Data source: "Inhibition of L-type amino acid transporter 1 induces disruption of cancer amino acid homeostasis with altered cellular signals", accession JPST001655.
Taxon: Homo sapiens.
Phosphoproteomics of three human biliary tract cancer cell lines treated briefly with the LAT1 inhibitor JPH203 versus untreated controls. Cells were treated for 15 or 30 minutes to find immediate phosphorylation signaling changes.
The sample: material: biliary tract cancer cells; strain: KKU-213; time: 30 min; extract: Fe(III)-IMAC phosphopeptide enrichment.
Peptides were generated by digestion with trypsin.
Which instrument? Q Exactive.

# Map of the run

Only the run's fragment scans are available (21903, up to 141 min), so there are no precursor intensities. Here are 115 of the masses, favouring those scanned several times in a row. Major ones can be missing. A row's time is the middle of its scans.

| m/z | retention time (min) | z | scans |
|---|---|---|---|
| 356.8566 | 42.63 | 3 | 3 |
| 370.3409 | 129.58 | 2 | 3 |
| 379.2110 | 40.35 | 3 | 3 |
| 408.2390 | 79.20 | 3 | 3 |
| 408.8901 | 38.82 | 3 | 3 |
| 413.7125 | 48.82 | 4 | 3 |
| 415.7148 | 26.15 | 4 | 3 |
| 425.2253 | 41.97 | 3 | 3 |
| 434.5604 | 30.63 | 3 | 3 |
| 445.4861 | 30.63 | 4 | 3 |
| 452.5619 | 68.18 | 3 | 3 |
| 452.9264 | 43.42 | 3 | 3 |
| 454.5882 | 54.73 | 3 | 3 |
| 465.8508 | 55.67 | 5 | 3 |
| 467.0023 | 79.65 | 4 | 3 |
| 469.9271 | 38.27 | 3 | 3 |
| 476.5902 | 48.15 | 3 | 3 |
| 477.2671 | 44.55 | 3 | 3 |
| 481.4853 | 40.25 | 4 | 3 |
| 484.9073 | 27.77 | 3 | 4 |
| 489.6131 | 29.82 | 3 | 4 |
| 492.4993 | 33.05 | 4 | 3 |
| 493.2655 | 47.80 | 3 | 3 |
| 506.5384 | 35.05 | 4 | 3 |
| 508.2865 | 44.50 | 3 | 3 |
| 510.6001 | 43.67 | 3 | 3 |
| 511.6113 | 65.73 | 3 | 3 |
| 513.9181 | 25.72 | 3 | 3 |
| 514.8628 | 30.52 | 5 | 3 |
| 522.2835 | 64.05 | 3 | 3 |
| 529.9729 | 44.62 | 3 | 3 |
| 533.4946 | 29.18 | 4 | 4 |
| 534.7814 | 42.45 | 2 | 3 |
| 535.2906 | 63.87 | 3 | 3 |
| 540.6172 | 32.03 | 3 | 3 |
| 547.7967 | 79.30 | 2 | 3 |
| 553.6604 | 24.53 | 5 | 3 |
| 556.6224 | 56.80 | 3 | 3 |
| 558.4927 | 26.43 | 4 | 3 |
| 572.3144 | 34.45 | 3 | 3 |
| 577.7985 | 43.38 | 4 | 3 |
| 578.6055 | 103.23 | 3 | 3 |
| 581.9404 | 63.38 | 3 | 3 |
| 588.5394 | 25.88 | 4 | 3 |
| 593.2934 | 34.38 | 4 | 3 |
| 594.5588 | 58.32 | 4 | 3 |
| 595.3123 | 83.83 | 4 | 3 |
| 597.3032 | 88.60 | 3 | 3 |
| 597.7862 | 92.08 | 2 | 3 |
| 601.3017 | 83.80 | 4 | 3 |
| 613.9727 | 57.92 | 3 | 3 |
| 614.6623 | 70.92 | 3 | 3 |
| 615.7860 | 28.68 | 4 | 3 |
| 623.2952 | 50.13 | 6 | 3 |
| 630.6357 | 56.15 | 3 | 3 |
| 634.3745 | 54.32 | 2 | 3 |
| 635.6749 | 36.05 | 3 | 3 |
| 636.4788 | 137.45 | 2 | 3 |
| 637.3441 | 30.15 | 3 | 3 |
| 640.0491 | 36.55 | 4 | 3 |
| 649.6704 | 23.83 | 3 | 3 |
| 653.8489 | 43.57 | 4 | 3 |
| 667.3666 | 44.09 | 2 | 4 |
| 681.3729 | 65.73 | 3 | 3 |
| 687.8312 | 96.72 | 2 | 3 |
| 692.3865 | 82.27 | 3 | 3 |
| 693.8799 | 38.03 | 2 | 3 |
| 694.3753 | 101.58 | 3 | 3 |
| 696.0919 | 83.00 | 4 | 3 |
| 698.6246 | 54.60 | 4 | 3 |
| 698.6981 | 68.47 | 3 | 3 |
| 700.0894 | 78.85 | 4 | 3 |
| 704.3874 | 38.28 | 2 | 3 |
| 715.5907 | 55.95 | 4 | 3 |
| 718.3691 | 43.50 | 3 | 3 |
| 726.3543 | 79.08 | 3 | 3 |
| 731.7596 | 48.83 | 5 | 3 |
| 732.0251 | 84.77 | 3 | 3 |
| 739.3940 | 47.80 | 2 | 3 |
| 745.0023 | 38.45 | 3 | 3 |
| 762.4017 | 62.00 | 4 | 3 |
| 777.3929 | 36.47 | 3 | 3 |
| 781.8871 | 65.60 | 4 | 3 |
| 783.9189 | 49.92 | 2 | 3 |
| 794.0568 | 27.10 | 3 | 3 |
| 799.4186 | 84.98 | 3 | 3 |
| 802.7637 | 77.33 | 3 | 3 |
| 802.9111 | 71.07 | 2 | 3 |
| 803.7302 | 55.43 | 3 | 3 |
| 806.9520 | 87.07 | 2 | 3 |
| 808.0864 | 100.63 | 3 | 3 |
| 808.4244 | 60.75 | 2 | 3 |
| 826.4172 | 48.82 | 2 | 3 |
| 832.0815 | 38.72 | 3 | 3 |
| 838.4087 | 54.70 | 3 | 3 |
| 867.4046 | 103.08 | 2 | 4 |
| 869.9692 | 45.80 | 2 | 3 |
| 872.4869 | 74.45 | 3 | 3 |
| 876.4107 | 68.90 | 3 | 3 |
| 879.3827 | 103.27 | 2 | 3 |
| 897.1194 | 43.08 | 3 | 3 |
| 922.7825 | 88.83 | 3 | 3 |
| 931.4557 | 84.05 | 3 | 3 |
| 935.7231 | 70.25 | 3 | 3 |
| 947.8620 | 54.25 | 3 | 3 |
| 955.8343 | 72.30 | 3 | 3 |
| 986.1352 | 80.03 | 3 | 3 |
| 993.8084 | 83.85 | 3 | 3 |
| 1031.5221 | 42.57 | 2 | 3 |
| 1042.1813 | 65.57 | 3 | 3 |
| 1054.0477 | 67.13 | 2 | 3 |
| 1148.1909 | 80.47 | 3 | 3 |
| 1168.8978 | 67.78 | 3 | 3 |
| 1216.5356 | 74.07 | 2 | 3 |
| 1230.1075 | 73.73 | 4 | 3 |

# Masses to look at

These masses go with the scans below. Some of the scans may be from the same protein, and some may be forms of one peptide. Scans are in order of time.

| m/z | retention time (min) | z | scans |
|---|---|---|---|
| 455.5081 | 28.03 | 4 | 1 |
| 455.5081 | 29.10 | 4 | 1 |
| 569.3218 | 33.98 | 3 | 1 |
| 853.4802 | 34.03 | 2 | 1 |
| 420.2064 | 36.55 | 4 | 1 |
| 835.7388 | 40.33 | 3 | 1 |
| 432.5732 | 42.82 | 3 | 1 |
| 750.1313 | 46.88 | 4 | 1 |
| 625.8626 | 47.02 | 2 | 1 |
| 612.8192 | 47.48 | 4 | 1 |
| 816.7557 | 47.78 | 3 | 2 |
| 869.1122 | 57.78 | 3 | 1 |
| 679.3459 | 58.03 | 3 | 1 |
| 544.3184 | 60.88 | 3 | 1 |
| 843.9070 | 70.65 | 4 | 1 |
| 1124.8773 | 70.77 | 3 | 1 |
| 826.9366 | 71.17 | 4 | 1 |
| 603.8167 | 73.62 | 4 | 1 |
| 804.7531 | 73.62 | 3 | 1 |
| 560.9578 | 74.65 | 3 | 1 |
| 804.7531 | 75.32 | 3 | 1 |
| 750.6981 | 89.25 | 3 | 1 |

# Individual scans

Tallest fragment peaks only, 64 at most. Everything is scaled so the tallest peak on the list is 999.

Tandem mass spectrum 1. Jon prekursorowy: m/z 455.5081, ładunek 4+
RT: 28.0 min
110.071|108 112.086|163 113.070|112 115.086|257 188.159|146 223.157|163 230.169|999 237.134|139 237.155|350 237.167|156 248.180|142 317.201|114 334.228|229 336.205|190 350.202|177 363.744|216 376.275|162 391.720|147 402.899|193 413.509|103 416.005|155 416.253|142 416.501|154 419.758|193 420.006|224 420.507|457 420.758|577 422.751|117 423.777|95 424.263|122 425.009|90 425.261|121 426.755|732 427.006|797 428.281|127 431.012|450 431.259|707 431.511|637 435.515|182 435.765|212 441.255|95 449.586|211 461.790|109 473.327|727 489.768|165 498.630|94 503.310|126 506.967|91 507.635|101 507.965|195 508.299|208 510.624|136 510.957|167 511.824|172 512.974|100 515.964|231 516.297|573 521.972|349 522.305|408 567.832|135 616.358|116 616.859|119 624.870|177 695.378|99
Sequences that fit:
#1 (+229.16)-SRPET(+79.97)GRPRPK(+229.16), 99%
Source protein: Small ribosomal subunit protein eS10 (RPS10, P46783) (or a close relative)
Labelled peaks:
m/z 112.086: imm(R-NH3)
m/z 230.169: intact tag
m/z 237.155: b2²⁺
m/z 237.167: y2²⁺
m/z 317.201: b1
m/z 350.202: b4²⁺
m/z 363.744: y4²⁺
m/z 376.275: y1
m/z 391.720: b5-H3PO4²⁺
m/z 431.012: parent-H3PO4⁴⁺
m/z 461.790: y6-NH3²⁺
m/z 473.327: y2
m/z 511.824: y7-H3PO4²⁺

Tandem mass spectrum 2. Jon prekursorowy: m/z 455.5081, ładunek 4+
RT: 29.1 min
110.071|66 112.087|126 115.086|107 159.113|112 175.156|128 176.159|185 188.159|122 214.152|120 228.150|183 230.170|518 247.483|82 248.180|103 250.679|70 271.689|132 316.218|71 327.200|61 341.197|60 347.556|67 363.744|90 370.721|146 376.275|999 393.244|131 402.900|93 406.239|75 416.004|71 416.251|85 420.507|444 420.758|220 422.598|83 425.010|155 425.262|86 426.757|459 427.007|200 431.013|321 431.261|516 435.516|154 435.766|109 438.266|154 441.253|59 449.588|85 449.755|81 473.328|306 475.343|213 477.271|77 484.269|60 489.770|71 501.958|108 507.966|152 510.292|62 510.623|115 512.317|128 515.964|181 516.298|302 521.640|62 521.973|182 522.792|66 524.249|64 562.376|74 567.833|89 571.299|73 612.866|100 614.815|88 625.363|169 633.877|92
The same precursor as scan 1. A modification may sit on another residue here, which would move the fragments between the two sites. The peaks in common include scan 1's y1, y2 and y4²⁺.
Sequences that fit:
#1 (+229.16)-S(+79.97)RPETGRPRPK(+229.16), 98%
Source protein: Small ribosomal subunit protein eS10 (RPS10, P46783) (or a close relative)
Labelled peaks:
m/z 112.087: imm(R-NH3)
m/z 228.150: b2-H3PO4²⁺
m/z 230.170: intact tag
m/z 341.197: b4-H3PO4²⁺
m/z 347.556: y7³⁺
m/z 363.744: y4²⁺
m/z 376.275: y1
m/z 431.013: parent-H3PO4⁴⁺
m/z 431.261: parent-H3PO4⁴⁺ isotope
m/z 473.328: y2
m/z 512.317: y7-NH3²⁺
m/z 625.363: y9-NH3²⁺
m/z 633.877: y9²⁺

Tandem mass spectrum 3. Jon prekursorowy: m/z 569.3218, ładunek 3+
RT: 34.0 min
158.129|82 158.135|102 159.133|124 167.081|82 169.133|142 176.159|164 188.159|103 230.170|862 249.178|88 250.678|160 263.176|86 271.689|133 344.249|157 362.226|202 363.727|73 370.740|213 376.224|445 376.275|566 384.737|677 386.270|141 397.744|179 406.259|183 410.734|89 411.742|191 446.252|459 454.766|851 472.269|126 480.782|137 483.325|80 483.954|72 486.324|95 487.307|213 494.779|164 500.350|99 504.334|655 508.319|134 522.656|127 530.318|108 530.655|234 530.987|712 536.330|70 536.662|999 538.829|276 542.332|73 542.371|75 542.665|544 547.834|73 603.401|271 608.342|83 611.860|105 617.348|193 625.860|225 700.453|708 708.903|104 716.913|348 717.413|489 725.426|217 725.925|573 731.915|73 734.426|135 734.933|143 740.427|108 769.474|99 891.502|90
Sequences that fit:
#1 (+229.16)-RRPEAS(+79.97)PVQK(+229.16), 99%
Source protein: MAP7 domain-containing protein 1 (MAP7D1, Q3KQU3)
Labelled peaks:
m/z 230.170: intact tag
m/z 263.176: b2-NH3²⁺
m/z 271.689: b2²⁺
m/z 376.224: b4-NH3²⁺
m/z 376.275: y1
m/z 384.737: b4²⁺
m/z 386.270: b1
m/z 411.742: b5-NH3²⁺
m/z 454.766: b6-H3PO4²⁺
m/z 486.324: y2-H2O
m/z 487.307: y2-NH3
m/z 504.334: y2
m/z 536.662: parent-H3PO4³⁺
m/z 542.371: b2
m/z 603.401: y3
m/z 611.860: y9-H3PO4²⁺
m/z 700.453: y4
m/z 769.474: y5-H3PO4

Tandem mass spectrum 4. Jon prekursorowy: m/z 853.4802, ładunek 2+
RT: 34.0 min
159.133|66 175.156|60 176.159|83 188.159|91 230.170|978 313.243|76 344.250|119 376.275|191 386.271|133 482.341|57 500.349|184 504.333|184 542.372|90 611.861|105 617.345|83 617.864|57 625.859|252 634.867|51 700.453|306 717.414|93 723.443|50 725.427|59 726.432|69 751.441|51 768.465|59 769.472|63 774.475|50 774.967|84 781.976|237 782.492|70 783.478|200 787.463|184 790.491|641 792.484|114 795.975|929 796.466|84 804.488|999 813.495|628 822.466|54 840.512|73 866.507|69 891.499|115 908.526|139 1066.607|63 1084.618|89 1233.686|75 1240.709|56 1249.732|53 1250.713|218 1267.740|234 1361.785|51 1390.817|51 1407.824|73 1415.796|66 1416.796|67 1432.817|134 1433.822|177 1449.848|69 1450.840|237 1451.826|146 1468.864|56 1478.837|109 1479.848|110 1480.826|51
Same neutral mass as scan 3, at another charge and at about the same time. Recurring here: that scan's b1, b2, y1, y2 and y4.
Sequences that fit:
#1 (+229.16)-RRPEAS(+79.97)PVQK(+229.16), 99%
Source protein: MAP7 domain-containing protein 1 (MAP7D1, Q3KQU3)
Labelled peaks:
m/z 230.170: intact tag
m/z 376.275: y1
m/z 386.271: b1
m/z 504.333: y2
m/z 542.372: b2
m/z 611.861: y9-H3PO4²⁺
m/z 700.453: y4
m/z 751.441: b4-NH3
m/z 768.465: b4
m/z 769.472: y5-H3PO4
m/z 804.488: parent-H3PO4²⁺
m/z 840.512: y6-H3PO4
m/z 908.526: b6-H3PO4
m/z 1066.607: y8-H3PO4

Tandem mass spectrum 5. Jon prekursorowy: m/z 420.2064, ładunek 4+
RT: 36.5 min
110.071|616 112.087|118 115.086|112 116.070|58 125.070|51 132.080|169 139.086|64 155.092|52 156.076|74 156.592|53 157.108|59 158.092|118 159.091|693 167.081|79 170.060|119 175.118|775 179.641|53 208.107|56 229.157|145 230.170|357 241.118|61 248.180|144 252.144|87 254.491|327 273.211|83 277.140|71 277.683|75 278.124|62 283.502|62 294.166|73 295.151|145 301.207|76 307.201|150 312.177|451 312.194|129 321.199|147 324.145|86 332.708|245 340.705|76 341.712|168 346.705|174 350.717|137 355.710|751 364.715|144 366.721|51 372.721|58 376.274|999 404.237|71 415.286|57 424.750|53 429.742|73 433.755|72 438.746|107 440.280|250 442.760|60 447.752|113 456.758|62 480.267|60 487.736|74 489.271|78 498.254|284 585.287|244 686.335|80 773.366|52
Sequences that fit:
#1 (+229.16)-ARPSS(+79.97)PSTSWHR, 70%
#2 (+229.16)-ARPS(+79.97)SPSTSWHR, 30%
Too few site-determining ions to place the modification firmly.
Source protein: MAP7 domain-containing protein 1 (MAP7D1, Q3KQU3)
Labelled peaks under the best match:
m/z 110.071: imm(H)
m/z 112.087: imm(R-NH3)
m/z 156.592: y2²⁺
m/z 157.108: y1-H2O
m/z 158.092: y1-NH3
m/z 159.091: imm(W)
m/z 175.118: y1
m/z 229.157: b2²⁺
m/z 230.170: intact tag
m/z 241.118: y3-NH3²⁺
m/z 273.211: a1
m/z 277.683: b3²⁺
m/z 294.166: y2-H2O
m/z 295.151: y2-NH3
m/z 301.207: b1
m/z 312.177: y2
m/z 312.194: b4-H2O²⁺
m/z 321.199: b4²⁺
m/z 324.145: int WH
m/z 355.710: b5-H3PO4²⁺
m/z 404.237: b6-H3PO4²⁺
m/z 440.280: b2-NH3
m/z 447.752: b7-H3PO4²⁺
m/z 487.736: b7-H2O²⁺
m/z 498.254: y3
m/z 585.287: y4
m/z 686.335: y5
m/z 773.366: y6

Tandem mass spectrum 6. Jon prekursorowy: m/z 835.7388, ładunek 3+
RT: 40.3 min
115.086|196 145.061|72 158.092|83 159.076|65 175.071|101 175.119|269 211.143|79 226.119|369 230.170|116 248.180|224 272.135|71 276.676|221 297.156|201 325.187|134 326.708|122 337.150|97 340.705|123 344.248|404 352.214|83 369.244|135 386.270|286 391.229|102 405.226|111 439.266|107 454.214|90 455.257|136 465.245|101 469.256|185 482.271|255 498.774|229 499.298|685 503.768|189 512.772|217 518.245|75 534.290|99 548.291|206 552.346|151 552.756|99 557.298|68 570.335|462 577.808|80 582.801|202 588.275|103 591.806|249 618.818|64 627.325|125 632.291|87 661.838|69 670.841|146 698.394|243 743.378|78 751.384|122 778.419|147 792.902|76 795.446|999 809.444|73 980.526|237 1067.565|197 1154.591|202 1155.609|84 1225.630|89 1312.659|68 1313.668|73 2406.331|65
Sequences that fit:
#1 (+229.16)-RPS(+79.97)QEQSASASSGQPQAPLNR, 99%
Source protein: FK506-binding protein 15 (FKBP15, Q5T1M5)
Labelled peaks:
m/z 145.061: int SG
m/z 158.092: y1-NH3
m/z 159.076: int SA
m/z 175.071: int SS
m/z 175.119: y1
m/z 211.143: int PL
m/z 226.119: int QP
m/z 230.170: intact tag
m/z 272.135: y2-NH3
m/z 276.676: b3-H3PO4²⁺
m/z 297.156: int PQA
m/z 325.187: int PLN
m/z 340.705: b4-H3PO4²⁺
m/z 386.270: b1
m/z 405.226: b5-H3PO4²⁺
m/z 454.214: b5²⁺
m/z 469.256: b6-H3PO4²⁺
m/z 482.271: y4-NH3
m/z 499.298: y4
m/z 512.772: b7-H3PO4²⁺
m/z 518.245: b6²⁺
m/z 548.291: b8-H3PO4²⁺
m/z 552.346: b3-H3PO4
m/z 552.756: b7-H2O²⁺
m/z 570.335: y5
m/z 588.275: b8-H2O²⁺
m/z 591.806: b9-H3PO4²⁺
m/z 627.325: b10-H3PO4²⁺
m/z 670.841: b11-H3PO4²⁺
m/z 698.394: y6
m/z 778.419: y7-NH3
m/z 795.446: y7
m/z 809.444: b5-H3PO4
m/z 980.526: y9
m/z 1067.565: y10
m/z 1154.591: y11
m/z 1225.630: y12
m/z 1312.659: y13
m/z 1313.668: y13 isotope

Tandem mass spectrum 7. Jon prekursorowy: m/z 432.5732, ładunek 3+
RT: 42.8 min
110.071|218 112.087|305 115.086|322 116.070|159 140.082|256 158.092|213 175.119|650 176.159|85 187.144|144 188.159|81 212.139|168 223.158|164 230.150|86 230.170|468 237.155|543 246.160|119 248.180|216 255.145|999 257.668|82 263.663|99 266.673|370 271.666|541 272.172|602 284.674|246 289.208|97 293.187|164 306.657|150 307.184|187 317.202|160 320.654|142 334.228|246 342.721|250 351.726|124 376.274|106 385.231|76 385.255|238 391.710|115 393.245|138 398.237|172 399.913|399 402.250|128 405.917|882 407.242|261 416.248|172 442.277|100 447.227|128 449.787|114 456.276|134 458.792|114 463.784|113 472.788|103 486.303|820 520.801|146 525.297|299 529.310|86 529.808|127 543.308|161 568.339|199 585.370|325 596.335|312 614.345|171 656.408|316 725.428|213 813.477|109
Sequences that fit:
#1 (+229.16)-SRS(+79.97)AVTLPR, 99%
Source protein: MAP7 domain-containing protein 1 (MAP7D1, Q3KQU3)
Labelled peaks:
m/z 112.087: imm(R-NH3)
m/z 158.092: y1-NH3
m/z 175.119: y1
m/z 230.170: intact tag
m/z 237.155: b2²⁺
m/z 255.145: y2-NH3
m/z 271.666: b3-H3PO4²⁺
m/z 272.172: y2
m/z 284.674: y5-NH3²⁺
m/z 289.208: a1
m/z 293.187: y5²⁺
m/z 307.184: b4-H3PO4²⁺
m/z 317.202: b1
m/z 320.654: b3²⁺
m/z 385.255: y3
m/z 399.913: parent-H3PO4³⁺
m/z 407.242: b6-H3PO4²⁺
m/z 447.227: b6-H2O²⁺
m/z 456.276: b2-NH3
m/z 463.784: b7-H3PO4²⁺
m/z 486.303: y4
m/z 568.339: y5-NH3
m/z 585.370: y5
m/z 656.408: y6
m/z 725.428: y7-H3PO4
m/z 813.477: b6-H3PO4

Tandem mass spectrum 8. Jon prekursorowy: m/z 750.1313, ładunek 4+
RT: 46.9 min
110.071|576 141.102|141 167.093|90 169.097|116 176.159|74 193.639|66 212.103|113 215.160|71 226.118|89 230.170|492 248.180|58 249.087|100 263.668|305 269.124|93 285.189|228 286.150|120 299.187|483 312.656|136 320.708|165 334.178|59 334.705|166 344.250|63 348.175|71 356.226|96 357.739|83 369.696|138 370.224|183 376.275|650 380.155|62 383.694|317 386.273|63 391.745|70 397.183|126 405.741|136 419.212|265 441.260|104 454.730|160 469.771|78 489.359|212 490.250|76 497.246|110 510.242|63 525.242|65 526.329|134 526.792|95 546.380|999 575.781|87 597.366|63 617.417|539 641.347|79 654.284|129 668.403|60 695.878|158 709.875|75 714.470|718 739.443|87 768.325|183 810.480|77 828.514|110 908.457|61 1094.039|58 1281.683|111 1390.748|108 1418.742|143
Sequences that fit:
#1 (+229.16)-RAS(+79.97)AAAAAGGGATGHPGGGQGAENPAGLK(+229.16), 99%
Source protein: Sperm-associated antigen 1 (SPAG1, Q07617)
Labelled peaks:
m/z 110.071: imm(H)
m/z 141.102: int PA-CO
m/z 169.097: int PA
m/z 193.639: b1²⁺
m/z 212.103: int NP
m/z 226.118: int PAG
m/z 230.170: intact tag
m/z 263.668: b3-H3PO4²⁺
m/z 269.124: int PGGG
m/z 299.187: b4-H3PO4²⁺
m/z 312.656: b3²⁺
m/z 334.705: b5-H3PO4²⁺
m/z 348.175: b4²⁺
m/z 357.739: y5²⁺
m/z 370.224: b6-H3PO4²⁺
m/z 376.275: y1
m/z 383.694: b5²⁺
m/z 386.273: b1
m/z 397.183: int PGGGQ
m/z 405.741: b7-H3PO4²⁺
m/z 419.212: b6²⁺
m/z 441.260: b8-H3PO4²⁺
m/z 454.730: b7²⁺
m/z 469.771: b9-H3PO4²⁺
m/z 489.359: y2
m/z 490.250: b8²⁺
m/z 510.242: b9-NH3²⁺
m/z 526.329: b3-H3PO4
m/z 526.792: b11-H3PO4²⁺
m/z 546.380: y3
m/z 575.781: b11²⁺
m/z 597.366: b4-H3PO4
m/z 617.417: y4
m/z 641.347: b14-H3PO4²⁺
m/z 668.403: b5-H3PO4
m/z 709.875: b15-H3PO4²⁺
m/z 714.470: y5
m/z 739.443: b6-H3PO4
m/z 810.480: b7-H3PO4
m/z 828.514: y6
m/z 908.457: b7
m/z 1281.683: b14-H3PO4
m/z 1418.742: b15-H3PO4

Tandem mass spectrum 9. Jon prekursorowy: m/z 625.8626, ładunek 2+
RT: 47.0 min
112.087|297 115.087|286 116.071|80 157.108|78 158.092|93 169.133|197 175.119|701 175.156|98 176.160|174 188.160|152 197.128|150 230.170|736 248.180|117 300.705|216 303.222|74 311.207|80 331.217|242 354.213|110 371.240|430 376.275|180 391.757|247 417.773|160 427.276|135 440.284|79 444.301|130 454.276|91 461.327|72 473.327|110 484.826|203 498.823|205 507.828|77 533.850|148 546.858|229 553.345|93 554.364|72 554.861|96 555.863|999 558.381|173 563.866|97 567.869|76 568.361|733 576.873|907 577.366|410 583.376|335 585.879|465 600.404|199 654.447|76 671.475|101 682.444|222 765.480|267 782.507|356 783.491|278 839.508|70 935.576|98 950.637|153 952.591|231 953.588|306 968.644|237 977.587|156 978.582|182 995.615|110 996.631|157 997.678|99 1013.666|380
Sequences that fit:
#1 (+229.16)-TIRVT(+79.97)PVR, 99%
Source protein: E3 ubiquitin-protein ligase RNF26 (RNF26, Q9BY78)
Labelled peaks:
m/z 112.087: imm(R-NH3)
m/z 157.108: y1-H2O
m/z 158.092: y1-NH3
m/z 175.119: y1
m/z 230.170: intact tag
m/z 303.222: a1
m/z 331.217: b1
m/z 354.213: y3-NH3
m/z 371.240: y3
m/z 391.757: b5-H3PO4²⁺
m/z 440.284: b6-H3PO4²⁺
m/z 444.301: b2
m/z 454.276: y4-H3PO4
m/z 553.345: y5-H3PO4
m/z 576.873: parent-H3PO4²⁺
m/z 583.376: b3-NH3
m/z 600.404: b3
m/z 682.444: b4-NH3
m/z 782.507: b5-H3PO4

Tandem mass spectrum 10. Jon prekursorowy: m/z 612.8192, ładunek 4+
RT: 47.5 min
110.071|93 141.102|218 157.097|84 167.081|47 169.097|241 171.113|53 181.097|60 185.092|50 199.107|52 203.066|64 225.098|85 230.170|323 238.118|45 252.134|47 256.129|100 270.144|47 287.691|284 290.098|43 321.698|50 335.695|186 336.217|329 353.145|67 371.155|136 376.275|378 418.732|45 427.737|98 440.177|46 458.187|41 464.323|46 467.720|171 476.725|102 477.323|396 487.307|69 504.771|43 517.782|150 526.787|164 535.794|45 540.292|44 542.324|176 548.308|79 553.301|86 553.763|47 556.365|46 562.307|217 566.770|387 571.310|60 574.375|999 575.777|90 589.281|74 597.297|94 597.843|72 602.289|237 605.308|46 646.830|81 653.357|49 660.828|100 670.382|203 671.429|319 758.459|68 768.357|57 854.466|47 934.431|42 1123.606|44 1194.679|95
Sequences that fit:
#1 (+229.16)-RSS(+79.97)QPSPTAVPASDSPPTK(+229.16), 50%
#2 (+229.16)-RS(+79.97)SQPSPTAVPASDSPPTK(+229.16), 45%
Too few site-determining ions to place the modification firmly.
Source protein: MAP7 domain-containing protein 1 (MAP7D1, Q3KQU3)
Labelled peaks under the best match:
m/z 141.102: int PA-CO
m/z 157.097: int PS-CO
m/z 167.081: int PS-H2O
m/z 169.097: int PA
m/z 171.113: int AV
m/z 181.097: int PT-H2O
m/z 185.092: int PS
m/z 199.107: int PT
m/z 203.066: int SD
m/z 230.170: intact tag
m/z 238.118: int PAS-H2O
m/z 252.134: int PTA-H2O
m/z 256.129: int PAS
m/z 270.144: int PTA
m/z 287.691: y3²⁺
m/z 290.098: int SDS
m/z 335.695: b4-H3PO4²⁺
m/z 336.217: y4²⁺
m/z 371.155: int PASD
m/z 376.275: y1
m/z 427.737: b6-H3PO4²⁺
m/z 458.187: int PASDS
m/z 467.720: b6-H2O²⁺
m/z 476.725: b6²⁺
m/z 477.323: y2
m/z 526.787: b8-H3PO4²⁺
m/z 542.324: b3-H3PO4
m/z 553.301: int PSPTAV
m/z 556.365: y3-H2O
m/z 562.307: b9-H3PO4²⁺
m/z 566.770: b8-H2O²⁺
m/z 574.375: y3
m/z 575.777: b8²⁺
m/z 602.289: b9-H2O²⁺
m/z 660.828: b10²⁺
m/z 670.382: b4-H3PO4
m/z 671.429: y4
m/z 758.459: y5
m/z 768.357: b4
m/z 854.466: b6-H3PO4
m/z 934.431: b6-H2O
m/z 1123.606: b9-H3PO4

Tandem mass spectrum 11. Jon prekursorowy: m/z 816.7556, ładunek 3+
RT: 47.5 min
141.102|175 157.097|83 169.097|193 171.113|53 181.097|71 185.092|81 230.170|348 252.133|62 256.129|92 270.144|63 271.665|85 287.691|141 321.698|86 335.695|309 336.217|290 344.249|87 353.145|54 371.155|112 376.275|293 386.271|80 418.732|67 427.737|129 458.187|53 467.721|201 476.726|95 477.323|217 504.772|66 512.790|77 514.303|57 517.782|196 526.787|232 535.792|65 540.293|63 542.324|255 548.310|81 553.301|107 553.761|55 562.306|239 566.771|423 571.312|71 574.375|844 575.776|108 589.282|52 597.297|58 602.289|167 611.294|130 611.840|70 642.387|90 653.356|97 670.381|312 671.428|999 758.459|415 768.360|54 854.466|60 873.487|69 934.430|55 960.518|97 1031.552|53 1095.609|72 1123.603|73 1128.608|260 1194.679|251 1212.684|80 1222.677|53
Sequences that fit:
#1 (+229.16)-RSS(+79.97)QPSPTAVPASDSPPTK(+229.16), 50%
#2 (+229.16)-RS(+79.97)SQPSPTAVPASDSPPTK(+229.16), 45%
Too few site-determining ions to place the modification firmly.
Source protein: MAP7 domain-containing protein 1 (MAP7D1, Q3KQU3)
Labelled peaks under the best match:
m/z 141.102: int PA-CO
m/z 157.097: int PS-CO
m/z 169.097: int PA
m/z 171.113: int AV
m/z 185.092: int PS
m/z 230.170: intact tag
m/z 252.133: int PTA-H2O
m/z 256.129: int PAS
m/z 270.144: int PTA
m/z 271.665: b3-H3PO4²⁺
m/z 287.691: y3²⁺
m/z 335.695: b4-H3PO4²⁺
m/z 336.217: y4²⁺
m/z 371.155: int PASD
m/z 376.275: y1
m/z 386.271: b1
m/z 427.737: b6-H3PO4²⁺
m/z 458.187: int PASDS
m/z 467.721: b6-H2O²⁺
m/z 476.726: b6²⁺
m/z 477.323: y2
m/z 526.787: b8-H3PO4²⁺
m/z 542.324: b3-H3PO4
m/z 553.301: int PSPTAV
m/z 562.306: b9-H3PO4²⁺
m/z 566.771: b8-H2O²⁺
m/z 574.375: y3
m/z 575.776: b8²⁺
m/z 602.289: b9-H2O²⁺
m/z 611.294: b9²⁺
m/z 611.840: b10-H3PO4²⁺
m/z 670.381: b4-H3PO4
m/z 671.428: y4
m/z 758.459: y5
m/z 768.360: b4
m/z 854.466: b6-H3PO4
m/z 873.487: y6
m/z 934.430: b6-H2O
m/z 960.518: y7
m/z 1031.552: y8
m/z 1123.603: b9-H3PO4
m/z 1128.608: y9
m/z 1222.677: b10-H3PO4

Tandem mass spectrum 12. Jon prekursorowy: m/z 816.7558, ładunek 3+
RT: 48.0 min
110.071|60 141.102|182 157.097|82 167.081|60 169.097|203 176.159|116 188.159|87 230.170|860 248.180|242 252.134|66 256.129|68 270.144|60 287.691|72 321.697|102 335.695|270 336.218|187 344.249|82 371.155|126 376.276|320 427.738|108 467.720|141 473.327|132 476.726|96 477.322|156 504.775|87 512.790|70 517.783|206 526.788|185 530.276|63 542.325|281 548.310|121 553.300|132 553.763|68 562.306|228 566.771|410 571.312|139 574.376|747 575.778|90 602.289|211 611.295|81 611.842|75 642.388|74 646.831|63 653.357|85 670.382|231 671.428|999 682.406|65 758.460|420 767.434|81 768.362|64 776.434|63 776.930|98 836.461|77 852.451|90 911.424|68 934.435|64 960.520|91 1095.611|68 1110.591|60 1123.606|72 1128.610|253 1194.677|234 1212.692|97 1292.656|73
Sequences that fit:
#1 (+229.16)-RSS(+79.97)QPSPTAVPASDSPPTK(+229.16), 50%
#2 (+229.16)-RS(+79.97)SQPSPTAVPASDSPPTK(+229.16), 50%
Too few site-determining ions to place the modification firmly.
Source protein: MAP7 domain-containing protein 1 (MAP7D1, Q3KQU3)
Labelled peaks under the best match:
m/z 141.102: int PA-CO
m/z 169.097: int PA
m/z 230.170: intact tag
m/z 252.134: int PTA-H2O
m/z 256.129: int PAS
m/z 270.144: int PTA
m/z 287.691: y3²⁺
m/z 335.695: b4-H3PO4²⁺
m/z 336.218: y4²⁺
m/z 371.155: int PASD
m/z 376.276: y1
m/z 427.738: b6-H3PO4²⁺
m/z 467.720: b6-H2O²⁺
m/z 476.726: b6²⁺
m/z 477.322: y2
m/z 526.788: b8-H3PO4²⁺
m/z 542.325: b3-H3PO4
m/z 553.300: int PSPTAV
m/z 562.306: b9-H3PO4²⁺
m/z 566.771: b8-H2O²⁺
m/z 574.376: y3
m/z 575.778: b8²⁺
m/z 602.289: b9-H2O²⁺
m/z 611.295: b9²⁺
m/z 611.842: b10-H3PO4²⁺
m/z 670.382: b4-H3PO4
m/z 671.428: y4
m/z 758.460: y5
m/z 767.434: b5-H3PO4
m/z 768.362: b4
m/z 934.435: b6-H2O
m/z 960.520: y7
m/z 1110.591: y9-H2O
m/z 1123.606: b9-H3PO4
m/z 1128.610: y9

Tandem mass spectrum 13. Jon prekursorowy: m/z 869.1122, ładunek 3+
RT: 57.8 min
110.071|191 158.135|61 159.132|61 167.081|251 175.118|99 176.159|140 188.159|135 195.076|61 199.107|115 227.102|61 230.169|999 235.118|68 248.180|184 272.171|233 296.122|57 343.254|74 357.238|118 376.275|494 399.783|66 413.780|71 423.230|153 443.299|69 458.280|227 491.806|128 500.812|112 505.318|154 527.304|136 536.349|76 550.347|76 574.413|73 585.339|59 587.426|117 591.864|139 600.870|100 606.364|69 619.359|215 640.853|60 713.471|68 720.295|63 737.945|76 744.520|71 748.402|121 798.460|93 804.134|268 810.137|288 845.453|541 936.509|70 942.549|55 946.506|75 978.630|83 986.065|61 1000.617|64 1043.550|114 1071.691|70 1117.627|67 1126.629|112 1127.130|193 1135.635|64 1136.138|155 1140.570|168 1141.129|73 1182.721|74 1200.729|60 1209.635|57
Sequences that fit:
#1 (+229.16)-K(+229.16)GS(+79.97)LSSVTPS(+79.97)PTPENEK(+229.16), 90%
#2 (+229.16)-K(+229.16)GS(+79.97)LSSVT(+79.97)PSPTPENEK(+229.16), 5%
Too few site-determining ions to place the modification firmly.
Source protein: Amyloid beta precursor protein binding family B member 2 (APBB2, Q92870)
Labelled peaks under the best match:
m/z 230.169: intact tag
m/z 357.238: b3-H3PO4²⁺
m/z 376.275: y1
m/z 413.780: b4-H3PO4²⁺
m/z 423.230: y5²⁺
m/z 500.812: b6-H3PO4²⁺
m/z 505.318: y2
m/z 550.347: b7-H3PO4²⁺
m/z 587.426: b1
m/z 600.870: b8-H3PO4²⁺
m/z 619.359: y3
m/z 640.853: b8-H2O²⁺
m/z 713.471: b3-H3PO4
m/z 748.402: y4
m/z 845.453: y5
m/z 946.506: y6
m/z 1000.617: b6-H3PO4
m/z 1043.550: y7
m/z 1200.729: b8-H3PO4
m/z 1209.635: y9-H3PO4

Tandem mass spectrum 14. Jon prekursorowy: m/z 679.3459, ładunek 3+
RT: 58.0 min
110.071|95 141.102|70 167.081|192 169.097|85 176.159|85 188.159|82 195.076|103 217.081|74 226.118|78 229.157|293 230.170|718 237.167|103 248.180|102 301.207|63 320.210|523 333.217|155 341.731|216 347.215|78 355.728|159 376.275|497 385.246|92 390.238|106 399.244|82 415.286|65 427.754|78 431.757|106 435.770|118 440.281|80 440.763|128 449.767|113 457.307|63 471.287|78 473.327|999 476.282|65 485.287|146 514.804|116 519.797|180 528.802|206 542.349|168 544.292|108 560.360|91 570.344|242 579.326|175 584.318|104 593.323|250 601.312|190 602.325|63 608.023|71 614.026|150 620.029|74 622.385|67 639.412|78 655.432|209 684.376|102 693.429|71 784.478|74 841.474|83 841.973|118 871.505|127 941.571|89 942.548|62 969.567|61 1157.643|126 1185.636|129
Sequences that fit:
#1 (+229.16)-ARLS(+79.97)ASTASELS(+79.97)PK(+229.16), 99%
Source protein: MAP7 domain-containing protein 1 (MAP7D1, Q3KQU3)
Labelled peaks:
m/z 217.081: int SE
m/z 229.157: b2²⁺
m/z 230.170: intact tag
m/z 237.167: y2²⁺
m/z 301.207: b1
m/z 320.210: b4-H3PO4²⁺
m/z 355.728: b5-H3PO4²⁺
m/z 376.275: y1
m/z 399.244: b6-H3PO4²⁺
m/z 440.281: b2-NH3
m/z 449.767: b7-H3PO4²⁺
m/z 457.307: b2
m/z 473.327: y2
m/z 485.287: b8-H3PO4²⁺
m/z 528.802: b9-H3PO4²⁺
m/z 542.349: y3-H3PO4
m/z 593.323: b10-H3PO4²⁺
m/z 639.412: b4-H3PO4
m/z 655.432: y4-H3PO4
m/z 784.478: y5-H3PO4
m/z 871.505: y6-H3PO4
m/z 942.548: y7-H3PO4
m/z 969.567: b8-H3PO4
m/z 1185.636: b10-H3PO4

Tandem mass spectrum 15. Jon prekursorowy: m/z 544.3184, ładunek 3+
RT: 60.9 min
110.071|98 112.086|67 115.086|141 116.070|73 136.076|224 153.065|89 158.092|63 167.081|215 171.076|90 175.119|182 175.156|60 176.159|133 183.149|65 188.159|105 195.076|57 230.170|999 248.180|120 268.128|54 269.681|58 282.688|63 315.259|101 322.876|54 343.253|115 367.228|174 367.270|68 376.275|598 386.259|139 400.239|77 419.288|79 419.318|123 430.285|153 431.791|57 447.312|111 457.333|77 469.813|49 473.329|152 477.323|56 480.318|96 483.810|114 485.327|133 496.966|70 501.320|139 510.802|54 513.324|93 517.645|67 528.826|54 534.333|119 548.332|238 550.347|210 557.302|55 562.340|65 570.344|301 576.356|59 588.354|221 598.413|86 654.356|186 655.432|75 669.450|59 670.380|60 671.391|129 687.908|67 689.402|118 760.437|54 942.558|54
Sequences that fit:
#1 (+229.16)-LSASTASELS(-18.01)PK(+229.16), 80%
#2 (+229.16)-LSASTAS(-18.01)ELSPK(+229.16), 10%
Too few site-determining ions to place the modification firmly.
Source protein: MAP7 domain-containing protein 1 (MAP7D1, Q3KQU3)
Labelled peaks under the best match:
m/z 230.170: intact tag
m/z 315.259: a1
m/z 343.253: b1
m/z 376.275: y1
m/z 430.285: b2
m/z 473.329: y2
m/z 501.320: b3
m/z 557.302: y9-NH3²⁺
m/z 570.344: b4-H2O
m/z 588.354: b4
m/z 655.432: y4
m/z 671.391: b5-H2O
m/z 689.402: b5
m/z 760.437: b6

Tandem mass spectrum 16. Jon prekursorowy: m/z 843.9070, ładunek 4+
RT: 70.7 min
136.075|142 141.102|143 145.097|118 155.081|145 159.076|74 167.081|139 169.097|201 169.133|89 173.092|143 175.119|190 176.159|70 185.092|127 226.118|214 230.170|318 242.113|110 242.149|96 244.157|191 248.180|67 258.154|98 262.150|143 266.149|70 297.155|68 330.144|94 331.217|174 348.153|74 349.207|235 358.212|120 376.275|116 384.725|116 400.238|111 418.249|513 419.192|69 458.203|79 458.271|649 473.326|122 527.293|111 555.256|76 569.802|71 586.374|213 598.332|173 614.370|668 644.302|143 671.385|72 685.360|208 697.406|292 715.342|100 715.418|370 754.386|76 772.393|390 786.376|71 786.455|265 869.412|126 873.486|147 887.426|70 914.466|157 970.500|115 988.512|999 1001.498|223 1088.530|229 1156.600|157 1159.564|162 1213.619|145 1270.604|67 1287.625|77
Sequences that fit:
#1 (+229.16)-TSPVTASDPAGPSYAAATLQASSAASSAS(+79.97)PVSR, 99%
Source protein: DNA repair protein XRCC1 (XRCC1, P18887)
Labelled peaks:
m/z 136.075: imm(Y)
m/z 141.102: int PA-CO
m/z 145.097: int TA-CO
m/z 155.081: int GP
m/z 159.076: int AS
m/z 167.081: int SP-H2O
m/z 169.097: int PA
m/z 173.092: int TA
m/z 175.119: y1
m/z 185.092: int SP
m/z 226.118: int PAG
m/z 230.170: intact tag
m/z 242.113: int GPS
m/z 242.149: int LQ
m/z 262.150: y2
m/z 330.144: int PSY-H2O
m/z 331.217: b1
m/z 348.153: int PSY
m/z 400.238: b2-H2O
m/z 418.249: b2
m/z 419.192: int PSYA
m/z 458.271: y4
m/z 527.293: y5-H3PO4
m/z 586.374: a4
m/z 598.332: y6-H3PO4
m/z 614.370: b4
m/z 685.360: y7-H3PO4
m/z 697.406: b5-H2O
m/z 715.418: b5
m/z 772.393: y8-H3PO4
m/z 786.455: b6
m/z 873.486: b7
m/z 914.466: y10-H3PO4
m/z 970.500: b8-H2O
m/z 988.512: b8
m/z 1001.498: y11-H3PO4
m/z 1088.530: y12-H3PO4
m/z 1156.600: b10
m/z 1159.564: y13-H3PO4
m/z 1213.619: b11
m/z 1287.625: y14-H3PO4

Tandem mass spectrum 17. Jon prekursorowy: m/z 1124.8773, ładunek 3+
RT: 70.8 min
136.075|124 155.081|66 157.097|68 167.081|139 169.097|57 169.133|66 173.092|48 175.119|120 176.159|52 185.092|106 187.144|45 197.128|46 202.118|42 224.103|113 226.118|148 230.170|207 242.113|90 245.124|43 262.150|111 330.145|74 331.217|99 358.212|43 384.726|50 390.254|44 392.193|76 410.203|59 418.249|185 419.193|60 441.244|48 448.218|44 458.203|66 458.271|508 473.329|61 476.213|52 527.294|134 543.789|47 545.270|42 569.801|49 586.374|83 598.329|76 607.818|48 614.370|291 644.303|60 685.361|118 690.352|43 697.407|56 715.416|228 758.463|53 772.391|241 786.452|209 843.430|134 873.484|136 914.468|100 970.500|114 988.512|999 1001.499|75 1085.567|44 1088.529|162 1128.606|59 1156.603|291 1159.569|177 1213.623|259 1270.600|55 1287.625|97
Same neutral mass as scan 16, at another charge and at about the same time. The peaks in common include that scan's b6, b7, b8, b10, b11, y1, y2 and y4.
Sequences that fit:
#1 (+229.16)-TSPVTASDPAGPSYAAATLQASSAASSAS(+79.97)PVSR, 99%
Source protein: DNA repair protein XRCC1 (XRCC1, P18887)
Labelled peaks:
m/z 136.075: imm(Y)
m/z 155.081: int GP
m/z 157.097: int SP-CO
m/z 167.081: int SP-H2O
m/z 169.097: int PA
m/z 169.133: int PV-CO
m/z 173.092: int TA
m/z 175.119: y1
m/z 185.092: int SP
m/z 197.128: int PV
m/z 224.103: int GPS-H2O
m/z 226.118: int PAG
m/z 230.170: intact tag
m/z 242.113: int GPS
m/z 245.124: y2-NH3
m/z 262.150: y2
m/z 331.217: b1
m/z 390.254: a2
m/z 410.203: int PAGPS
m/z 418.249: b2
m/z 419.193: int PSYA
m/z 441.244: y4-NH3
m/z 458.271: y4
m/z 527.294: y5-H3PO4
m/z 586.374: a4
m/z 598.329: y6-H3PO4
m/z 614.370: b4
m/z 685.361: y7-H3PO4
m/z 697.407: b5-H2O
m/z 715.416: b5
m/z 758.463: a6
m/z 772.391: y8-H3PO4
m/z 786.452: b6
m/z 843.430: y9-H3PO4
m/z 873.484: b7
m/z 914.468: y10-H3PO4
m/z 970.500: b8-H2O
m/z 988.512: b8
m/z 1001.499: y11-H3PO4
m/z 1085.567: b9
m/z 1088.529: y12-H3PO4
m/z 1128.606: a10
m/z 1156.603: b10
m/z 1159.569: y13-H3PO4
m/z 1213.623: b11
m/z 1287.625: y14-H3PO4

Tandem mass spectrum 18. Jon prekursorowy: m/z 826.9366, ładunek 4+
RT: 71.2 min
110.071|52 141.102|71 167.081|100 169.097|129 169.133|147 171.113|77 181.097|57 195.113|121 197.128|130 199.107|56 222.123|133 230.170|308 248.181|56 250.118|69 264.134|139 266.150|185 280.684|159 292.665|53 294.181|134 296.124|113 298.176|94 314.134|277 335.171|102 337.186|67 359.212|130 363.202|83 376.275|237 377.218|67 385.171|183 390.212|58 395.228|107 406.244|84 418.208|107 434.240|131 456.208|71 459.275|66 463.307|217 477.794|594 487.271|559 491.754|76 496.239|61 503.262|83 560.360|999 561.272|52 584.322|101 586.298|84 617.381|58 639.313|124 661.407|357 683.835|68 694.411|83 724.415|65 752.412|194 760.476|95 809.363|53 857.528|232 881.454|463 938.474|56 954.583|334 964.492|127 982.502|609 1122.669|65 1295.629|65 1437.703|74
Sequences that fit:
#1 (+229.16)-EQPPAETPTDAAVLTS(+79.97)PPAPAPPVTPSK(+229.16), 85%
#2 (+229.16)-EQPPAETPTDAAVLT(+79.97)SPPAPAPPVTPSK(+229.16), 15%
Too few site-determining ions to place the modification firmly.
Source protein: MAP7 domain-containing protein 1 (MAP7D1, Q3KQU3)
Labelled peaks under the best match:
m/z 141.102: int PA-CO
m/z 169.097: int PA
m/z 169.133: int PV-CO
m/z 171.113: int AV
m/z 181.097: int TP-H2O
m/z 195.113: int PP
m/z 197.128: int PV
m/z 199.107: int TP
m/z 230.170: intact tag
m/z 266.150: int PPA
m/z 280.684: y3²⁺
m/z 294.181: int PPV
m/z 296.124: int PTD-H2O
m/z 298.176: int PVT
m/z 314.134: int PTD
m/z 337.186: int PAPA
m/z 359.212: b1
m/z 363.202: int PPAP
m/z 376.275: y1
m/z 385.171: int PTDA
m/z 395.228: int PPVT
m/z 434.240: int PPAPA
m/z 456.208: int PTDAA
m/z 459.275: a2
m/z 463.307: y2
m/z 477.794: y7²⁺
m/z 487.271: b2
m/z 496.239: int PPAET
m/z 560.360: y3
m/z 584.322: b3
m/z 661.407: y4
m/z 694.411: y12²⁺
m/z 724.415: a5
m/z 752.412: b5
m/z 760.476: y5
m/z 857.528: y6
m/z 881.454: b6
m/z 954.583: y7
m/z 964.492: b7-H2O
m/z 982.502: b7
m/z 1122.669: y9
m/z 1295.629: b10
m/z 1437.703: b12

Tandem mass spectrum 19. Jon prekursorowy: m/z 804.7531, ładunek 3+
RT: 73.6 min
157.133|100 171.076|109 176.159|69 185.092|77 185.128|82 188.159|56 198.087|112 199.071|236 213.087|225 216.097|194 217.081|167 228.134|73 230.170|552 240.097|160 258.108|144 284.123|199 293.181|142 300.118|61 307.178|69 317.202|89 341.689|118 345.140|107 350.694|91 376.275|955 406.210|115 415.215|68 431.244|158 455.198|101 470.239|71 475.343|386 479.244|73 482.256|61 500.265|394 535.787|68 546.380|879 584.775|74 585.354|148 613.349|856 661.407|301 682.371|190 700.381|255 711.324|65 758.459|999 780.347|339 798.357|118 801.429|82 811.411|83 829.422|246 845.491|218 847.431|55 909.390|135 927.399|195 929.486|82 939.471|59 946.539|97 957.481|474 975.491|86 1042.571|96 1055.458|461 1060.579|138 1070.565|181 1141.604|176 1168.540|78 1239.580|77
Sequences that fit:
#1 (+229.16)-SNS(+79.97)LSEQLAINTSPDAVK(+229.16), 99%
Source protein: FK506-binding protein 15 (FKBP15, Q5T1M5)
Labelled peaks:
m/z 157.133: int LA-CO
m/z 185.092: int SP
m/z 185.128: int LA
m/z 198.087: int NT-H2O
m/z 199.071: int SE-H2O
m/z 213.087: int PD
m/z 216.097: int NT
m/z 217.081: int SE
m/z 228.134: int IN
m/z 230.170: intact tag
m/z 240.097: int EQ-H2O
m/z 258.108: int EQ
m/z 284.123: int PDA
m/z 300.118: int SPD
m/z 317.202: b1
m/z 345.140: int SEQ
m/z 376.275: y1
m/z 431.244: b2
m/z 475.343: y2
m/z 500.265: b3-H3PO4
m/z 546.380: y3
m/z 613.349: b4-H3PO4
m/z 661.407: y4
m/z 700.381: b5-H3PO4
m/z 711.324: b4
m/z 758.459: y5
m/z 780.347: b5-H2O
m/z 798.357: b5
m/z 829.422: b6-H3PO4
m/z 845.491: y6
m/z 909.390: b6-H2O
m/z 927.399: b6
m/z 946.539: y7
m/z 957.481: b7-H3PO4
m/z 1042.571: y8-H2O
m/z 1055.458: b7
m/z 1060.579: y8
m/z 1070.565: b8-H3PO4
m/z 1141.604: b9-H3PO4
m/z 1168.540: b8
m/z 1239.580: b9

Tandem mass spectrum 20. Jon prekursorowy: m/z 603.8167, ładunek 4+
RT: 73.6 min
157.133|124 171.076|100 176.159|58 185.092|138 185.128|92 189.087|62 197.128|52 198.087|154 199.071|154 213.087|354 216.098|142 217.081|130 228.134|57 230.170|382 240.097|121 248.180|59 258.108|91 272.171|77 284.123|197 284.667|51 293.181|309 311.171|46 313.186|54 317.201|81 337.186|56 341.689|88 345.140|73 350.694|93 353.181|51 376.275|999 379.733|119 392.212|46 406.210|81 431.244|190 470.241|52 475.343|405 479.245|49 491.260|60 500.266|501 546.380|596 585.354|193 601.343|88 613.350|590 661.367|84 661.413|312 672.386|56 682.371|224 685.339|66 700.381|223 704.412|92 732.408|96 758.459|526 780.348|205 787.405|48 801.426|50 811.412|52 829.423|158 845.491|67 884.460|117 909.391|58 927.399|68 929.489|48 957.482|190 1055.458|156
Same neutral mass as scan 19, at another charge and at about the same time. Recurring here: that scan's b6, b7, y1, y2, y3, y4, y5 and y6.
Sequences that fit:
#1 (+229.16)-SNS(+79.97)LSEQLAINTSPDAVK(+229.16), 99%
Source protein: FK506-binding protein 15 (FKBP15, Q5T1M5)
Labelled peaks:
m/z 157.133: int LA-CO
m/z 171.076: int TS-H2O
m/z 185.092: int SP
m/z 185.128: int LA
m/z 189.087: int TS
m/z 198.087: int NT-H2O
m/z 199.071: int SE-H2O
m/z 213.087: int PD
m/z 216.098: int NT
m/z 217.081: int SE
m/z 228.134: int IN
m/z 230.170: intact tag
m/z 240.097: int EQ-H2O
m/z 258.108: int EQ
m/z 284.123: int PDA
m/z 313.186: int QLA
m/z 317.201: b1
m/z 345.140: int SEQ
m/z 376.275: y1
m/z 379.733: y5²⁺
m/z 431.244: b2
m/z 475.343: y2
m/z 500.266: b3-H3PO4
m/z 546.380: y3
m/z 613.350: b4-H3PO4
m/z 661.413: y4
m/z 700.381: b5-H3PO4
m/z 758.459: y5
m/z 780.348: b5-H2O
m/z 829.423: b6-H3PO4
m/z 845.491: y6
m/z 909.391: b6-H2O
m/z 927.399: b6
m/z 957.482: b7-H3PO4
m/z 1055.458: b7

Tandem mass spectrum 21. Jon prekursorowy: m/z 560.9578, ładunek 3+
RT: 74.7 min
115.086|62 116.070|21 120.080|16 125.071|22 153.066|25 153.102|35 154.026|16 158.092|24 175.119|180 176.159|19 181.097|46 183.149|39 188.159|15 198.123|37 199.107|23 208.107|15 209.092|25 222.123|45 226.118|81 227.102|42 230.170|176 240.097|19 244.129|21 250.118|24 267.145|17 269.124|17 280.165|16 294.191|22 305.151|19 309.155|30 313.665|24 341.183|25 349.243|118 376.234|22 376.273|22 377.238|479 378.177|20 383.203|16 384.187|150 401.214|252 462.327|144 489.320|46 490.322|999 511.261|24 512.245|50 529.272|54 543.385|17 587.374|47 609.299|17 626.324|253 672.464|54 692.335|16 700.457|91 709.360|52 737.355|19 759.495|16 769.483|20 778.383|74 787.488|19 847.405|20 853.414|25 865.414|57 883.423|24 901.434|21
Sequences that fit:
#1 (+229.16)-FLPISST(+79.97)PQPER, 85%
#2 (+229.16)-FLPISS(+79.97)TPQPER, 10%
Too few site-determining ions to place the modification firmly.
Source protein: Protein spire homolog 1 (SPIRE1, Q08AE8)
Labelled peaks under the best match:
m/z 120.080: imm(F)
m/z 158.092: y1-NH3
m/z 175.119: y1
m/z 198.123: int PQ-CO
m/z 199.107: int PE-CO
m/z 209.092: int PE-H2O
m/z 226.118: int PQ
m/z 227.102: int PE
m/z 230.170: intact tag
m/z 305.151: y5-NH3²⁺
m/z 313.665: y5²⁺
m/z 349.243: a1
m/z 377.238: b1
m/z 383.203: y3-H2O
m/z 384.187: y3-NH3
m/z 401.214: y3
m/z 462.327: a2
m/z 490.322: b2
m/z 511.261: y4-H2O
m/z 512.245: y4-NH3
m/z 529.272: y4
m/z 587.374: b3
m/z 609.299: y5-NH3
m/z 626.324: y5
m/z 672.464: a4
m/z 700.457: b4
m/z 709.360: y6-H3PO4
m/z 759.495: a5
m/z 769.483: b5-H2O
m/z 787.488: b5
m/z 883.423: y8-H3PO4

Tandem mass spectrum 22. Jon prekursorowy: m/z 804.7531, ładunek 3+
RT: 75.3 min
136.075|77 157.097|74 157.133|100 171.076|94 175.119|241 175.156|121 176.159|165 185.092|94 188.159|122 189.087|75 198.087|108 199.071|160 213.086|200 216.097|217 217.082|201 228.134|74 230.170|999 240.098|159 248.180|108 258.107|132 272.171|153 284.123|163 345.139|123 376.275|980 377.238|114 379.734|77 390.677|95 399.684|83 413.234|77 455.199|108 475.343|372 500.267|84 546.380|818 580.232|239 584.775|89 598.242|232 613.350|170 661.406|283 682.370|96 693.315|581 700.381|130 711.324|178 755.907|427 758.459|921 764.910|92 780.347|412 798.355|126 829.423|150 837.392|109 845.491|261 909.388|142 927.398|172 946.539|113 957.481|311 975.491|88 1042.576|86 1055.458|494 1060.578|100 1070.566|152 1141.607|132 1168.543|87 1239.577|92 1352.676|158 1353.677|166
The same precursor as scan 19, but 2 min later. A modification may sit on another residue here, which would move the fragments between the two sites. The peaks in common include scan 19's y1, y2, y3, y4, y5, y6, y7 and y8.
Sequences that fit:
#1 (+229.16)-S(+79.97)NSLSEQLAINTSPDAVK(+229.16), 95%
Source protein: FK506-binding protein 15 (FKBP15, Q5T1M5)
Labelled peaks:
m/z 157.097: int SP-CO
m/z 171.076: int TS-H2O
m/z 185.092: int SP
m/z 189.087: int TS
m/z 198.087: int NT-H2O
m/z 199.071: int SE-H2O
m/z 213.086: int PD
m/z 216.097: int NT
m/z 217.082: int SE
m/z 228.134: int IN
m/z 230.170: intact tag
m/z 240.098: int EQ-H2O
m/z 258.107: int EQ
m/z 284.123: int PDA
m/z 345.139: int SEQ
m/z 376.275: y1
m/z 379.734: y5²⁺
m/z 413.234: b2-H3PO4
m/z 475.343: y2
m/z 500.267: b3-H3PO4
m/z 546.380: y3
m/z 580.232: b3-H2O
m/z 598.242: b3
m/z 613.350: b4-H3PO4
m/z 661.406: y4
m/z 693.315: b4-H2O
m/z 700.381: b5-H3PO4
m/z 711.324: b4
m/z 758.459: y5
m/z 780.347: b5-H2O
m/z 798.355: b5
m/z 829.423: b6-H3PO4
m/z 845.491: y6
m/z 909.388: b6-H2O
m/z 927.398: b6
m/z 946.539: y7
m/z 957.481: b7-H3PO4
m/z 1042.576: y8-H2O
m/z 1055.458: b7
m/z 1060.578: y8
m/z 1070.566: b8-H3PO4
m/z 1141.607: b9-H3PO4
m/z 1168.543: b8
m/z 1239.577: b9

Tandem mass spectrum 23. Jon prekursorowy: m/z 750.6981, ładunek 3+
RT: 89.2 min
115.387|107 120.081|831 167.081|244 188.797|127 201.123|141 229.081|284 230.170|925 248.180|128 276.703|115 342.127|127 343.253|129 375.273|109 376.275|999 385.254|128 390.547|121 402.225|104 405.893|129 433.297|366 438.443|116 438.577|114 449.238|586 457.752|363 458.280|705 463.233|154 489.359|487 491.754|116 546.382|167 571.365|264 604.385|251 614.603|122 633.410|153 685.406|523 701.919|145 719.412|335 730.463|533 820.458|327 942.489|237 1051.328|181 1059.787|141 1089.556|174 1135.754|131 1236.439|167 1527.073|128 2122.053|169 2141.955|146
Sequences that fit:
#1 (+229.16)-IDINMS(+79.97)GFNETDDLK(+229.16), 99%
Source protein: Plastin-3 (PLS3, P13797)
Labelled peaks:
m/z 120.081: imm(F)
m/z 230.170: intact tag
m/z 343.253: b1
m/z 376.275: y1
m/z 458.280: b2
m/z 489.359: y2
m/z 571.365: b3
m/z 604.385: y3
m/z 685.406: b4
m/z 719.412: y4
m/z 820.458: y5
m/z 942.489: b7-H3PO4
m/z 1089.556: b8-H3PO4

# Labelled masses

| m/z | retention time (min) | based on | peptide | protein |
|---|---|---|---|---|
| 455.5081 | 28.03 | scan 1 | (+229.16)-SRPET(+79.97)GRPRPK(+229.16) | RPS10 (or a close relative) |
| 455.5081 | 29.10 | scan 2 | (+229.16)-S(+79.97)RPETGRPRPK(+229.16) | RPS10 (or a close relative) |
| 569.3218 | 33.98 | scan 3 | (+229.16)-RRPEAS(+79.97)PVQK(+229.16) | MAP7D1 |
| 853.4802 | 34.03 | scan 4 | (+229.16)-RRPEAS(+79.97)PVQK(+229.16) | MAP7D1 |
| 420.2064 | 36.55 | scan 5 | (+229.16)-ARPSS(+79.97)PSTSWHR (site uncertain) | MAP7D1 |
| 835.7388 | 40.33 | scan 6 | (+229.16)-RPS(+79.97)QEQSASASSGQPQAPLNR | FKBP15 |
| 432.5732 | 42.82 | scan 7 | (+229.16)-SRS(+79.97)AVTLPR | MAP7D1 |
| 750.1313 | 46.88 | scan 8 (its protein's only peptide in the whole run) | (+229.16)-RAS(+79.97)AAAAAGGGATGHPGGGQGAENPAGLK(+229.16) | SPAG1 (rests on one peptide) |
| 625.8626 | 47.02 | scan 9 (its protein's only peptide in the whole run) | (+229.16)-TIRVT(+79.97)PVR | RNF26 (rests on one peptide) |
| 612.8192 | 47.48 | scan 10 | (+229.16)-RSS(+79.97)QPSPTAVPASDSPPTK(+229.16) (site uncertain) | MAP7D1 |
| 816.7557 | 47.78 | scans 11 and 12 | (+229.16)-RSS(+79.97)QPSPTAVPASDSPPTK(+229.16) (site uncertain) | MAP7D1 |
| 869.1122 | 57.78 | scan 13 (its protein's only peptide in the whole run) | (+229.16)-K(+229.16)GS(+79.97)LSSVTPS(+79.97)PTPENEK(+229.16) (site uncertain) | APBB2 (rests on one peptide) |
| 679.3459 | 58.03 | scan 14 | (+229.16)-ARLS(+79.97)ASTASELS(+79.97)PK(+229.16) | MAP7D1 |
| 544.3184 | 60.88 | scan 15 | (+229.16)-LSASTASELS(-18.01)PK(+229.16) (site uncertain) | MAP7D1 |
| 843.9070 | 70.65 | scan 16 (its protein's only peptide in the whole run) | (+229.16)-TSPVTASDPAGPSYAAATLQASSAASSAS(+79.97)PVSR | XRCC1 (rests on one peptide) |
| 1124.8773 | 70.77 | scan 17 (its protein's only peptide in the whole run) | (+229.16)-TSPVTASDPAGPSYAAATLQASSAASSAS(+79.97)PVSR | XRCC1 (rests on one peptide) |
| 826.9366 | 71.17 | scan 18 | (+229.16)-EQPPAETPTDAAVLTS(+79.97)PPAPAPPVTPSK(+229.16) (site uncertain) | MAP7D1 |
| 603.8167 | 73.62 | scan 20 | (+229.16)-SNS(+79.97)LSEQLAINTSPDAVK(+229.16) | FKBP15 |
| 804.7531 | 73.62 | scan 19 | (+229.16)-SNS(+79.97)LSEQLAINTSPDAVK(+229.16) | FKBP15 |
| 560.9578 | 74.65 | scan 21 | (+229.16)-FLPISST(+79.97)PQPER (site uncertain) | SPIRE1 |
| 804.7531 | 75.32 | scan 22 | (+229.16)-S(+79.97)NSLSEQLAINTSPDAVK(+229.16) | FKBP15 |
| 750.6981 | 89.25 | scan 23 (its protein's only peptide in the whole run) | (+229.16)-IDINMS(+79.97)GFNETDDLK(+229.16) | PLS3 (rests on one peptide) |

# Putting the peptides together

- Scans 3, 4, 5, 7, 10, 11, 12, 14, 15 and 18: 7 peptides of MAP7 domain-containing protein 1 (MAP7D1, Q3KQU3). These scans cover residues 111-129, 311-319, 405-414, 449-462, 465-476 and 561-588 of its 841 residues.
- Scans 6, 19, 20 and 22: 2 peptides of FK506-binding protein 15 (FKBP15, Q5T1M5). These scans cover residues 344-361 and 954-974 of its 1219 residues.